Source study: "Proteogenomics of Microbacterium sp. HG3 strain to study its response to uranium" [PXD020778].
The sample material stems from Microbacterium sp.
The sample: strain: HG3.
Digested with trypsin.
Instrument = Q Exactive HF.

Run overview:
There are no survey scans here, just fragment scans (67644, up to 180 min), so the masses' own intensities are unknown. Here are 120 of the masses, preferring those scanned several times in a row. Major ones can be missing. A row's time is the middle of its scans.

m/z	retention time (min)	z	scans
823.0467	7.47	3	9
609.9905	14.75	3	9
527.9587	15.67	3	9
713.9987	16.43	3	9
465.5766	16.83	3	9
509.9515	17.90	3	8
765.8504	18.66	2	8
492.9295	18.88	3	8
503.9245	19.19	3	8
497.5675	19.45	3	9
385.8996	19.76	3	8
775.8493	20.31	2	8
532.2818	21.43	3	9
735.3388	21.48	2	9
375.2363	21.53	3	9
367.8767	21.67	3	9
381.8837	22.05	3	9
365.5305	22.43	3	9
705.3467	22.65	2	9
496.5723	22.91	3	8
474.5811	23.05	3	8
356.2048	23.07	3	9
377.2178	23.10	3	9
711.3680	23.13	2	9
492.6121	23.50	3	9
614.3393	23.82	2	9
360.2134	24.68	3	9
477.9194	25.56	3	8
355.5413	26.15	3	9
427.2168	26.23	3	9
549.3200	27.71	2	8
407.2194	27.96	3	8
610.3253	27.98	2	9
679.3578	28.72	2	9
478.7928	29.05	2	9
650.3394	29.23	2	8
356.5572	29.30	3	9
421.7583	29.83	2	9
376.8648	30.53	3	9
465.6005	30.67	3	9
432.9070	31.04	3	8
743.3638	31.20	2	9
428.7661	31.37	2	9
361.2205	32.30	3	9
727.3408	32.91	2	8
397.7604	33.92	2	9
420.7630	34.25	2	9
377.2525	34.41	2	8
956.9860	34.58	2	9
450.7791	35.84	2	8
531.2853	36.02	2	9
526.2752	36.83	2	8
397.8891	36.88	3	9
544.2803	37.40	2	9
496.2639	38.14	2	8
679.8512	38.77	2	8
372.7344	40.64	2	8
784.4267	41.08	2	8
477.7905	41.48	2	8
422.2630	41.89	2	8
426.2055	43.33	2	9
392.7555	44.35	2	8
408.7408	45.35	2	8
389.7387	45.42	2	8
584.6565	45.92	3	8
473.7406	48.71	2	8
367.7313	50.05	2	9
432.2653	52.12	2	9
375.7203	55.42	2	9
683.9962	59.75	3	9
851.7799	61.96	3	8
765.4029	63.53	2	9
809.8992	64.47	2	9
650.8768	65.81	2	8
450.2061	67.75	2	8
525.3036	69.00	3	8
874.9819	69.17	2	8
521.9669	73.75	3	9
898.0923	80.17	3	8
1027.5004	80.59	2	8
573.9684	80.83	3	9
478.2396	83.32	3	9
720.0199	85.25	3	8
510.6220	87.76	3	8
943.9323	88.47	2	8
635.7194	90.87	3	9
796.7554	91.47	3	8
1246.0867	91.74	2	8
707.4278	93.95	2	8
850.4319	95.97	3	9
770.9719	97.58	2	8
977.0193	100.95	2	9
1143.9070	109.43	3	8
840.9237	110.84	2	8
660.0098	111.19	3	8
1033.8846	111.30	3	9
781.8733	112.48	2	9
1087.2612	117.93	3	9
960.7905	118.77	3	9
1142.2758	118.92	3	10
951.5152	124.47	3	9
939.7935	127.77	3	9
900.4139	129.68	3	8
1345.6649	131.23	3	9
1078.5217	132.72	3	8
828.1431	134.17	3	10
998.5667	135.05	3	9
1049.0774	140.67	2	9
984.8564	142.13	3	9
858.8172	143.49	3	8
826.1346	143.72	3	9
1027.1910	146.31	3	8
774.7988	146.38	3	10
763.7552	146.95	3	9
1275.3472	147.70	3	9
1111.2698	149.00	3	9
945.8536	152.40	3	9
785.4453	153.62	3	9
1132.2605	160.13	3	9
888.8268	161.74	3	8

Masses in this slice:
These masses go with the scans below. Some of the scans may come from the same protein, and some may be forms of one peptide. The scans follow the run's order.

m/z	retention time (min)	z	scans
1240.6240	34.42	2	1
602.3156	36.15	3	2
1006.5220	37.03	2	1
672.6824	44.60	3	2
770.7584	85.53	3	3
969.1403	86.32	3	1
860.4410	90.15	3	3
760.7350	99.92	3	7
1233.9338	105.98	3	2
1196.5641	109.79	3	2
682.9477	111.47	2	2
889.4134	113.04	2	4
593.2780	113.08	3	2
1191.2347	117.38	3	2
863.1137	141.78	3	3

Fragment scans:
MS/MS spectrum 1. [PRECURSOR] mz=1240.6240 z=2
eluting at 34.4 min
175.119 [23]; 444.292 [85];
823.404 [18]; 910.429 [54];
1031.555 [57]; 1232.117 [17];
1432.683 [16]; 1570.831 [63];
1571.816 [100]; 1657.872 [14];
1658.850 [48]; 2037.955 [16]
Possible peptides:
  VTATPSEHSPEGKQPVEFDAVVR (0.60)
Fragment matches: 175.119 y1; 444.292 y4; 823.404 b8; 910.429 b9; 1031.555 y9; 1232.117 precursor-NH3(2+); 1432.683 b14-NH3; 1570.831 y14; 1657.872 y15

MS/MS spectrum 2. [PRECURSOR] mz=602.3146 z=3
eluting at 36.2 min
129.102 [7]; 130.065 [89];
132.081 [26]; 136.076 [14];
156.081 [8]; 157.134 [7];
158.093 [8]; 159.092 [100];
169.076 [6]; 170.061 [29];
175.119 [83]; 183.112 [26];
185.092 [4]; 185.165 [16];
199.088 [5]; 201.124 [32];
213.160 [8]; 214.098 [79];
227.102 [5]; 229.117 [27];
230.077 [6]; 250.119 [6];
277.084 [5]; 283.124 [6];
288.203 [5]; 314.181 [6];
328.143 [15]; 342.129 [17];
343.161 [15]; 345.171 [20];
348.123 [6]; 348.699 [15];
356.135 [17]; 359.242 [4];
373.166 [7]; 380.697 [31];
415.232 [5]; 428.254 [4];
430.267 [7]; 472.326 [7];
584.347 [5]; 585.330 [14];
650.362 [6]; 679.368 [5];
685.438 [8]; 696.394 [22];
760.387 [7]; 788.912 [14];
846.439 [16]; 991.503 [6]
Possible peptides:
  LDNYDTNRQGGVIAIR (0.99)
Fragment matches: 136.076 imm Y; 158.093 y1-NH3; 175.119 y1; 201.124 a2; 229.117 b2; 288.203 y2; 343.161 b3; 359.242 y3; 472.326 y4; 650.362 y12(2+); 685.438 y7; 788.912 y14(2+)

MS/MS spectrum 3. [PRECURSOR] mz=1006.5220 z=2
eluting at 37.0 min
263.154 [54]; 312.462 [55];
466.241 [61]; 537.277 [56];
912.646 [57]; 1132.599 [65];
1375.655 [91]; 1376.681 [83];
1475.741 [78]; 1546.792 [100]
Possible peptides:
  TDAAMAAAVAKSKSTAAAYGR (0.60)
Source protein: Uncharacterized protein (MLI01_01470, A0A4Y4B3K8, Microbacterium maritypicum), if the peptide is right
Fragment matches: 466.241 y4; 537.277 y5; 1475.741 b16; 1546.792 b17

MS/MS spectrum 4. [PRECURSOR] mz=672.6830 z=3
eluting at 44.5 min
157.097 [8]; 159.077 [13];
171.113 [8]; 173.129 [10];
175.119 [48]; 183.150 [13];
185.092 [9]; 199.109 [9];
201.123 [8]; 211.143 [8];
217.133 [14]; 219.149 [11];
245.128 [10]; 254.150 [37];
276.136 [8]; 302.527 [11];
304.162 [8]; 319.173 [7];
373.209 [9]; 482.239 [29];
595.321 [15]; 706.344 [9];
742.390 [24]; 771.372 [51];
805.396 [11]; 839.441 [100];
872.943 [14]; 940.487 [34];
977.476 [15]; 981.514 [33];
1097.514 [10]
Possible peptides:
  ASLPADREHVTPFLYSGR (0.99)
Fragment matches: 159.077 b2; 171.113 internal TP-CO; 173.129 internal SL-CO; 175.119 y1; 183.150 internal LP-CO; 199.109 internal TP; 201.123 internal SL; 211.143 internal LP; 217.133 internal PF-CO; 245.128 internal PF; 254.150 b3-H2O; 319.173 y3; 482.239 y4; 595.321 y5; 742.390 y6; 839.441 y7; 872.943 y15(2+); 940.487 y8; 977.476 b9

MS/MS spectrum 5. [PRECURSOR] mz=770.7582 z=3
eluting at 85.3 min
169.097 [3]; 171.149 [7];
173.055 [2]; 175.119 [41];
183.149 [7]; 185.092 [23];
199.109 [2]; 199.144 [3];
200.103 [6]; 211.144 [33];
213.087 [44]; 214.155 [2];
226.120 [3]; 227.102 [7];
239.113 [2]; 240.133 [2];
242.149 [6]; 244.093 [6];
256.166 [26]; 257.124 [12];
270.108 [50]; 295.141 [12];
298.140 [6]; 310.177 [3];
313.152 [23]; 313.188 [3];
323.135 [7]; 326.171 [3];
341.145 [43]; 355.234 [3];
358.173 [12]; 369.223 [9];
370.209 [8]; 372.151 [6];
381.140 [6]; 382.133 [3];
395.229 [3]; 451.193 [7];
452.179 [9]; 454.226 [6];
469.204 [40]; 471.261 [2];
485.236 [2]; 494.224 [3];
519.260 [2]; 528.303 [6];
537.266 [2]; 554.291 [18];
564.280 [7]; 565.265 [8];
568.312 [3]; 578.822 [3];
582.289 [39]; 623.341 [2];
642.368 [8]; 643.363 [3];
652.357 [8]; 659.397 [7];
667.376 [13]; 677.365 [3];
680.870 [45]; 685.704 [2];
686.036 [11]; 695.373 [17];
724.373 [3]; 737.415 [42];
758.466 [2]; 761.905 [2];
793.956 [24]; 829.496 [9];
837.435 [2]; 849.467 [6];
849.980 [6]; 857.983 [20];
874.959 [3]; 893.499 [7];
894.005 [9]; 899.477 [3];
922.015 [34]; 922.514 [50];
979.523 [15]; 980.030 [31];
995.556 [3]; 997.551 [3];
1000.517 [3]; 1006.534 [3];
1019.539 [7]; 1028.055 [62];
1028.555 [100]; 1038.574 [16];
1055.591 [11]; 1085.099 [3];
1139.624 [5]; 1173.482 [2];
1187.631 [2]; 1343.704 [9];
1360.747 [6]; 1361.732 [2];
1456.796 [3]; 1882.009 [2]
Possible peptides:
  AALPDGAQLLGFTPEAVGTAVRR (0.99)
Fragment matches: 175.119 y1; 244.093 internal DGA; 256.166 b3; 257.124 internal GAQ; 270.108 internal PDG; 298.140 internal PEA; 313.188 internal AQL; 326.171 internal LPD; 341.145 internal PDGA; 355.234 internal QLL; 370.209 internal GAQL; 372.151 internal DGAQ; 454.226 internal PEAVG; 469.204 internal PDGAQ; 471.261 y9-NH3(2+); 528.303 y10(2+); 578.822 y11(2+); 582.289 internal PDGAQL; 642.368 y6-NH3; 643.363 y12-H2O(2+); 652.357 y12(2+); 659.397 y6; 680.870 y13(2+); 685.704 y20(3+); 724.373 b8; 737.415 y14(2+); 758.466 y7; 793.956 y15(2+); 829.496 y8; 837.435 b9; 849.467 y16-NH3(2+); 857.983 y16(2+); 893.499 y17(2+); 894.005 y17(2+) isotope; 922.015 y18(2+); 922.514 y18(2+) isotope; 979.523 y19(2+); 980.030 y19(2+) isotope; 1019.539 y20-NH3(2+); 1028.055 y20(2+); 1028.555 y20(2+) isotope; 1038.574 y10-NH3; 1055.591 y10; 1139.624 y11-NH3; 1343.704 y13-NH3; 1360.747 y13; 1456.796 y14-NH3

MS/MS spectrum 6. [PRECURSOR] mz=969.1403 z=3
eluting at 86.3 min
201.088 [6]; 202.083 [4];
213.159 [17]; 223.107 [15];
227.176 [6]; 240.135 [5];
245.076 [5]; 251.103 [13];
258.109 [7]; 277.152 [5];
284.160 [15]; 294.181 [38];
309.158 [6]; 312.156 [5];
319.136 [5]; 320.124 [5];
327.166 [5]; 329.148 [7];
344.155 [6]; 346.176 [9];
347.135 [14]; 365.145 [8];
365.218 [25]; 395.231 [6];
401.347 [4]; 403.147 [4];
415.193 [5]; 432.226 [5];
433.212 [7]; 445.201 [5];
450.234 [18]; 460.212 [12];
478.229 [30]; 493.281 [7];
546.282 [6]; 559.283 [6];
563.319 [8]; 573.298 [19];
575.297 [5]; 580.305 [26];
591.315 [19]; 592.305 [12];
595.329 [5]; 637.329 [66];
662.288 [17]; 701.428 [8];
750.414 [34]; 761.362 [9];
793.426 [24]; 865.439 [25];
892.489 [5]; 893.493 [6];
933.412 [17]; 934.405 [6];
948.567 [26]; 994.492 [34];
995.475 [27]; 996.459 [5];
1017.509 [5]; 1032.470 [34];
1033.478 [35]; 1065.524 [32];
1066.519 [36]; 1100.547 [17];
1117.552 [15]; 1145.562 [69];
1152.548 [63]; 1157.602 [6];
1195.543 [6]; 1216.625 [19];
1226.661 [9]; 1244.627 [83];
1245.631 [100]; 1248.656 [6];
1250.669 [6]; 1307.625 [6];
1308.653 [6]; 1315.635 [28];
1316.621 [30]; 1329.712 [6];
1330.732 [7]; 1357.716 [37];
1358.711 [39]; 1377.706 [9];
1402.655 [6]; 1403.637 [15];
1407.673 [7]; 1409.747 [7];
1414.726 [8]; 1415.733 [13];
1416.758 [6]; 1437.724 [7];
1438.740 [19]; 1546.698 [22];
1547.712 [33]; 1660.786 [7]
Possible peptides:
  GAEAFADRDVLVIGSSYSAEDIGSQAFK picked at isotope +2 (0.99)
Fragment matches: 201.088 internal AE; 213.159 internal VL; 223.107 internal SY-CO; 245.076 internal ED; 251.103 internal SY; 258.109 b3; 277.152 y2-NH3; 294.181 y2; 329.148 b4; 344.155 internal GSQA; 365.218 y3; 403.147 internal SAED; 493.281 y4; 580.305 y5; 637.329 y6; 662.288 b7; 750.414 y7; 865.439 y8; 933.412 b9; 994.492 y9; 1032.470 b10; 1033.478 b10 isotope; 1065.524 y10; 1066.519 y10 isotope; 1145.562 b11; 1152.548 y11; 1216.625 a12; 1244.627 b12; 1245.631 b12 isotope; 1315.635 y12; 1329.712 a13; 1357.716 b13; 1358.711 b13 isotope; 1402.655 y13; 1414.726 b14; 1415.733 b14 isotope; 1546.698 y15; 1547.712 y15 isotope

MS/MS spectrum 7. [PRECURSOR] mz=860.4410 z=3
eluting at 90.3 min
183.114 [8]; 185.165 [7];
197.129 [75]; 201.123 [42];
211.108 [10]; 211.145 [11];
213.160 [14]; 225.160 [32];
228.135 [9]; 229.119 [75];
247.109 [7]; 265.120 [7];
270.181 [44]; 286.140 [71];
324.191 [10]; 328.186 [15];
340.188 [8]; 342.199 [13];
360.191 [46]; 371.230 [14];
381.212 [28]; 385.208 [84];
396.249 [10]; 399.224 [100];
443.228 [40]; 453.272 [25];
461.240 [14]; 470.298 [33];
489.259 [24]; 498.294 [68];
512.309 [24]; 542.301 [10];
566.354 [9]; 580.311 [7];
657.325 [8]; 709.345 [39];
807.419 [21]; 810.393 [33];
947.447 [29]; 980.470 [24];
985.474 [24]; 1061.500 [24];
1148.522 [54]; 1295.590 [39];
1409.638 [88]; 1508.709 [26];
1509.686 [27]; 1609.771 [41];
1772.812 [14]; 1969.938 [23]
Possible peptides:
  IGVEVLPVYTVNFSNHTGYGAWR (0.99)
Source protein: pyridoxal kinase (RSA3_12195, A0A147F5P6, Microbacterium testaceum)
Fragment matches: 183.114 internal TV-H2O; 185.165 internal VL-CO; 197.129 internal PV; 201.123 internal TV; 211.108 internal VE-H2O; 211.145 internal LP; 213.160 internal VL; 229.119 internal VE; 247.109 internal YT-H2O; 265.120 internal YT; 270.181 b3; 286.140 internal GVE; 328.186 internal VEV; 360.191 internal PVY; 371.230 a4; 381.212 b4-H2O; 385.208 internal GVEV; 399.224 b4; 461.240 internal PVYT; 470.298 a5; 489.259 y4; 498.294 b5; 709.345 y6; 810.393 y7; 947.447 y8; 1061.500 y9; 1148.522 y10; 1295.590 y11; 1409.638 y12; 1508.709 y13; 1609.771 y14; 1772.812 y15

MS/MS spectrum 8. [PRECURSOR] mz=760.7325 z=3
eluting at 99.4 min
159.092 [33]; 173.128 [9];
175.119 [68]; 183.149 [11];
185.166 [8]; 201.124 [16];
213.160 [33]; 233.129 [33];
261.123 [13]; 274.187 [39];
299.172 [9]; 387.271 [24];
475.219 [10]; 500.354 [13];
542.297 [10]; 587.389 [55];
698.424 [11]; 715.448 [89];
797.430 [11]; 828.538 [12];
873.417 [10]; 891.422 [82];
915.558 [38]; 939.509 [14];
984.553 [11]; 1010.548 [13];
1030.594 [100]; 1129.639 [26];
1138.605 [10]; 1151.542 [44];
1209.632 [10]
Possible peptides:
  KANIDFSDPYVDSLQSLLVR (0.75)
  KANLDFSDPYVDSLQSLLVR (0.25)
Source protein: Basic amino acid ABC transporter substrate-binding protein (F6W70_13265, A0AAD3X2S9, Microbacterium maritypicum)
Fragment matches for the first candidate: 173.128 internal SL-CO; 175.119 y1; 185.166 internal LV-CO; 201.124 internal SL; 213.160 internal LV; 233.129 internal PY-CO; 261.123 internal PY; 274.187 y2; 299.172 internal ANI; 387.271 y3; 475.219 internal DPYV; 500.354 y4; 542.297 b5; 587.389 y5; 698.424 y6-NH3; 715.448 y6; 828.538 y7; 873.417 b8-H2O; 891.422 b8; 915.558 y8; 1030.594 y9; 1129.639 y10; 1151.542 b10

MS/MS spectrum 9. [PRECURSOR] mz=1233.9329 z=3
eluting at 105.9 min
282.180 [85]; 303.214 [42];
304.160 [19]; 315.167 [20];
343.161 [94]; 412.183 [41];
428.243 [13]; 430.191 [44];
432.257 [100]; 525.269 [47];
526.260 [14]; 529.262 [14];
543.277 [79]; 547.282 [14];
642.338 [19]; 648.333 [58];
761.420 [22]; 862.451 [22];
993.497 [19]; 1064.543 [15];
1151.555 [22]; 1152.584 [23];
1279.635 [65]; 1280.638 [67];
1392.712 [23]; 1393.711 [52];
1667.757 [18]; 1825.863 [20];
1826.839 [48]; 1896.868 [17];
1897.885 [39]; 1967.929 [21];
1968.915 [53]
Possible peptides:
  LSVQDVGFDALQSGTTLAAGTC(+57.02)DIGASAMTITDERK (0.99)
Source protein: Basic amino acid ABC transporter substrate-binding protein (F6W70_13265, A0AAD3X2S9, Microbacterium maritypicum)
Fragment matches: 282.180 b3-H2O; 303.214 y2; 315.167 internal SVQ; 343.161 internal VQD; 428.243 b4; 430.191 internal SVQD; 432.257 y3; 525.269 b5-H2O; 526.260 b5-NH3; 543.277 b5; 547.282 y4; 642.338 b6; 648.333 y5; 761.420 y6; 862.451 y7; 993.497 y8; 1064.543 y9; 1151.555 y10; 1279.635 y12; 1280.638 y12 isotope; 1392.712 y13; 1667.757 y15; 1825.863 y17; 1896.868 y18; 1967.929 y19

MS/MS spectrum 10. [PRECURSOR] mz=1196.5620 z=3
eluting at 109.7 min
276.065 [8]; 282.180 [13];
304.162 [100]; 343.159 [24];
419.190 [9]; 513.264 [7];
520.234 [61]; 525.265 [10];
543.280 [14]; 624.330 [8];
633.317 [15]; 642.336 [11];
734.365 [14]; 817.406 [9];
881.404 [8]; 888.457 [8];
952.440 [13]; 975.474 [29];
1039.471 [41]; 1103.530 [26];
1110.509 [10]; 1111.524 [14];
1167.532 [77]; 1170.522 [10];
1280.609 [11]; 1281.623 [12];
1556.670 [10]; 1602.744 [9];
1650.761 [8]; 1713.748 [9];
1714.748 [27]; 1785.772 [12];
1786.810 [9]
Compared with scan 9, the neutral mass is about 112.11 Da lighter. Recurring here: scan 9's b5 and b6. Shifted by that mass: scan 9's y8 to 881.404 (y7 here), y9 to 952.440 (y8 here), y12 to 1167.532 (y11 here), y13 to 1280.609 (y12 here), y17 to 1713.748 (y16 here).
Possible peptides:
  LSVQDVGFDALQSGTTLAAGTC(+57.02)DIGASAM(+15.99)TITDER (0.90)
Source protein: Basic amino acid ABC transporter substrate-binding protein (F6W70_13265, A0AAD3X2S9, Microbacterium maritypicum)
Fragment matches: 276.065 internal C(+57.02)D; 282.180 b3-H2O; 304.162 y2; 343.159 internal VQD; 419.190 y3; 520.234 y4; 525.265 b5-H2O; 543.280 b5; 624.330 b6-H2O; 633.317 y5; 642.336 b6; 734.365 y6; 817.406 y7-CH4SO; 881.404 y7; 952.440 y8; 975.474 y9-CH4SO; 1039.471 y9; 1103.530 y11-CH4SO; 1110.509 y10; 1167.532 y11; 1280.609 y12; 1281.623 y12 isotope; 1602.744 b16-NH3; 1713.748 y16

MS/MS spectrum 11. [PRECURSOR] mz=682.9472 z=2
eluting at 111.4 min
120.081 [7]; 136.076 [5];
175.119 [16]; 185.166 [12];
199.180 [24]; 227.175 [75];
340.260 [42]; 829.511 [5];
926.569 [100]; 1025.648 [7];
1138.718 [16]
Possible peptides:
  LLLVPSILVLER (0.90)
Source protein: Glycerophosphoryl diester phosphodiesterase membrane domain-containing protein (MLI01_15000, A0A4Y4B459, Microbacterium maritypicum)
Fragment matches: 175.119 y1; 199.180 a2; 227.175 b2; 340.260 b3; 829.511 y7; 926.569 y8; 1138.718 y10

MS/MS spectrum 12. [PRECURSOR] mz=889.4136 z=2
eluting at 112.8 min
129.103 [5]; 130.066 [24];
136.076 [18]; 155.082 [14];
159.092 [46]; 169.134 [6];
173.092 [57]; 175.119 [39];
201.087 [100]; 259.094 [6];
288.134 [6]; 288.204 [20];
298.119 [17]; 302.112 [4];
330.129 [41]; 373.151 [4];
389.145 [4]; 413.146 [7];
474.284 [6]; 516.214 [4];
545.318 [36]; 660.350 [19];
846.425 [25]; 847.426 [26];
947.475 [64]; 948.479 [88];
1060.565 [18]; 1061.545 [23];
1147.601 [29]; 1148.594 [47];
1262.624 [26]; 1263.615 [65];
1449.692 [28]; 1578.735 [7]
Possible peptides:
  AEEWDSITWDAWLR (0.99)
Fragment matches: 159.092 imm W; 173.092 a2; 175.119 y1; 201.087 b2; 259.094 internal EE; 288.134 internal TW; 288.204 y2; 330.129 b3; 373.151 internal WDA; 389.145 internal WDS; 474.284 y3; 516.214 b4; 545.318 y4; 660.350 y5; 846.425 y6; 847.426 y6 isotope; 947.475 y7; 1060.565 y8; 1147.601 y9; 1262.624 y10

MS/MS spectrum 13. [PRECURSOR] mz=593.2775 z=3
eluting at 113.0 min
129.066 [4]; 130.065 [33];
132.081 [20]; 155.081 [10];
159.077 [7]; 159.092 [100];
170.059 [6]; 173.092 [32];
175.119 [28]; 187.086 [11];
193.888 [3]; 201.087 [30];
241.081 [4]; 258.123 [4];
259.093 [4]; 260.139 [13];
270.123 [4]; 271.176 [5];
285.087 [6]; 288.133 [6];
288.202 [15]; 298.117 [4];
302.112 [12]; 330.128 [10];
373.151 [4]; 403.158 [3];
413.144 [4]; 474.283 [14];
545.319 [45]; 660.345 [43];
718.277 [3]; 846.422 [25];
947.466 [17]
The same neutral mass as scan 12, at another charge and at about the same time. The peaks in common include scan 12's b3, y1, y2, y3, y4, y5, y6 and y7.
Possible peptides:
  AEEWDSITWDAWLR (0.99)
Fragment matches: 159.092 imm W; 173.092 a2; 175.119 y1; 201.087 b2; 241.081 internal EE-H2O; 258.123 internal AW; 259.093 internal EE; 260.139 internal TW-CO; 270.123 internal TW-H2O; 271.176 y2-NH3; 288.133 internal TW; 288.202 y2; 302.112 internal WD; 330.128 b3; 373.151 internal WDA; 403.158 internal TWD; 474.283 y3; 545.319 y4; 660.345 y5; 846.422 y6; 947.466 y7

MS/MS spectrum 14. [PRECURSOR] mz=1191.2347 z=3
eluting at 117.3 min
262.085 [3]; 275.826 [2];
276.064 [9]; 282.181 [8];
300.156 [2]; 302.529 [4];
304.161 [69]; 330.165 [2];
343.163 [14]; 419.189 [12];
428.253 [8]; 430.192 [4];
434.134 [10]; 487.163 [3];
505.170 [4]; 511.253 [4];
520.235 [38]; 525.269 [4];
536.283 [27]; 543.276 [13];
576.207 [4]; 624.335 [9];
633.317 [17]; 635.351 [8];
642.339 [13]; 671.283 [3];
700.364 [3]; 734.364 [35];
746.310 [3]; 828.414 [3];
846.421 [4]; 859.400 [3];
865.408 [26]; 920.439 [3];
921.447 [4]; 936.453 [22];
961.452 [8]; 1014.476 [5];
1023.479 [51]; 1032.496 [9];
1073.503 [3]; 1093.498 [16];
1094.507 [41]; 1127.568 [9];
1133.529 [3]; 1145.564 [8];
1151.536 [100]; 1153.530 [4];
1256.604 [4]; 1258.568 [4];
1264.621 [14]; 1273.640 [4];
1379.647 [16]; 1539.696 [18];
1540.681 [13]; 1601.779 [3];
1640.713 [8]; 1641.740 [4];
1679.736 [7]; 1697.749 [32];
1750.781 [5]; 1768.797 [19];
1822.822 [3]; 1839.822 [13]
Relative to scan 10, the neutral mass is about 15.98 Da lighter. Shared peaks include that scan's b5, b6, y2, y3, y4, y5 and y6. Moved by the same mass: scan 10's y7 to 865.408, y8 to 936.453, y9 to 1023.479, y10 to 1094.507, y11 to 1151.536.
Possible peptides:
  LSVQDVGFDALQSGTTLAAGTC(+57.02)DIGASAMTITDER (0.99)
Source protein: Basic amino acid ABC transporter substrate-binding protein (F6W70_13265, A0AAD3X2S9, Microbacterium maritypicum)
Fragment matches: 262.085 internal TC(+57.02); 276.064 internal C(+57.02)D; 282.181 b3-H2O; 300.156 internal DAL; 304.161 y2; 330.165 internal ITD; 343.163 internal VQD; 419.189 y3; 428.253 b4; 430.192 internal SVQD; 434.134 internal GTC(+57.02)D; 520.235 y4; 525.269 b5-H2O; 543.276 b5; 624.335 b6-H2O; 633.317 y5; 642.339 b6; 734.364 y6; 828.414 b8-H2O; 846.421 b8; 865.408 y7; 936.453 y8; 961.452 b9; 1014.476 b10-H2O; 1023.479 y9; 1032.496 b10; 1094.507 y10; 1127.568 b11-H2O; 1133.529 y11-H2O; 1145.564 b11; 1151.536 y11; 1153.530 y34(3+); 1256.604 b12-NH3; 1264.621 y12; 1273.640 b12; 1379.647 y13; 1539.696 y14; 1601.779 b16-H2O; 1640.713 y15; 1679.736 y16-H2O; 1697.749 y16; 1750.781 y17-H2O; 1768.797 y17; 1822.822 y18-NH3; 1839.822 y18

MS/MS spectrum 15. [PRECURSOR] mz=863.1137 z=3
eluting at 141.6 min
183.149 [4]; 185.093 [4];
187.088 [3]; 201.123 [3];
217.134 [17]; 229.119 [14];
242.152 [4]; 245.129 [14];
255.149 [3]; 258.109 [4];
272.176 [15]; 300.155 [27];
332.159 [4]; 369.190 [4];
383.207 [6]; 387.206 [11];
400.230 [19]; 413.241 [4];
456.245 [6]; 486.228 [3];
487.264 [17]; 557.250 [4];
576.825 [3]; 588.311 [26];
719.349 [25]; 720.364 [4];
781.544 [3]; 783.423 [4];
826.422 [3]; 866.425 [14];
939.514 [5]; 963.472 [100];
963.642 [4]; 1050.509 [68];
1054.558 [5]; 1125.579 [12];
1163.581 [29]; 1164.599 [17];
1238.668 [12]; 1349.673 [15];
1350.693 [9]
Possible peptides:
  LDALQELGVDAIWLSPFMTSPQR (0.99)
Source protein: Glycoside hydrolase family 13 protein (F6W70_11525, A0AAD3ZY46, Microbacterium maritypicum)
Fragment matches: 185.093 internal SP; 201.123 a2; 217.134 internal PF-CO; 229.119 b2; 242.152 internal LQ; 245.129 internal PF; 258.109 internal QE; 300.155 b3; 332.159 internal SPF; 369.190 internal WLS-H2O; 383.207 y3-NH3; 387.206 internal WLS; 400.230 y3; 413.241 b4; 487.264 y4; 588.311 y5; 719.349 y6; 783.423 b7; 866.425 y7; 939.514 b9; 963.472 y8; 1050.509 y9; 1054.558 b10; 1125.579 b11; 1163.581 y10; 1238.668 b12; 1349.673 y11

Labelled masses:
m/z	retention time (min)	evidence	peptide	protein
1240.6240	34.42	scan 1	VTATPSEHSPEGKQPVEFDAVVR (uncertain)	-
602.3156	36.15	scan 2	LDNYDTNRQGGVIAIR	-
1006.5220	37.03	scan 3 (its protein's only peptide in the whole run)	TDAAMAAAVAKSKSTAAAYGR (uncertain)	Uncharacterized protein (A0A4Y4B3K8), if the peptide is right (rests on one peptide)
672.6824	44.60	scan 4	ASLPADREHVTPFLYSGR	-
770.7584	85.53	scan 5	AALPDGAQLLGFTPEAVGTAVRR	-
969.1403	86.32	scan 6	GAEAFADRDVLVIGSSYSAEDIGSQAFK picked at isotope +2	-
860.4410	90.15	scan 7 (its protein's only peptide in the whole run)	IGVEVLPVYTVNFSNHTGYGAWR	pyridoxal kinase (A0A147F5P6) (rests on one peptide)
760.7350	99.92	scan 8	KANIDFSDPYVDSLQSLLVR (I or L uncertain)	Basic amino acid ABC transporter substrate-binding protein (A0AAD3X2S9)
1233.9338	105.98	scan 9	LSVQDVGFDALQSGTTLAAGTC(+57.02)DIGASAMTITDERK	Basic amino acid ABC transporter substrate-binding protein (A0AAD3X2S9)
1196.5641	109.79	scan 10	LSVQDVGFDALQSGTTLAAGTC(+57.02)DIGASAM(+15.99)TITDER	Basic amino acid ABC transporter substrate-binding protein (A0AAD3X2S9)
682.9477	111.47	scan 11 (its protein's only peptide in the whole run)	LLLVPSILVLER	Glycerophosphoryl diester phosphodiesterase membrane domain-containing protein (A0A4Y4B459) (rests on one peptide)
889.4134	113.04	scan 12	AEEWDSITWDAWLR	-
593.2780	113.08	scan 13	AEEWDSITWDAWLR	-
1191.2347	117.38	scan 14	LSVQDVGFDALQSGTTLAAGTC(+57.02)DIGASAMTITDER	Basic amino acid ABC transporter substrate-binding protein (A0AAD3X2S9)
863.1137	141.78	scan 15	LDALQELGVDAIWLSPFMTSPQR	Glycoside hydrolase family 13 protein (A0AAD3ZY46)

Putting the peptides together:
- Scans 8, 9, 10 and 14: 3 peptides of Basic amino acid ABC transporter substrate-binding protein (F6W70_13265, A0AAD3X2S9, Microbacterium maritypicum). These scans cover residues 91-145 of its 272 residues.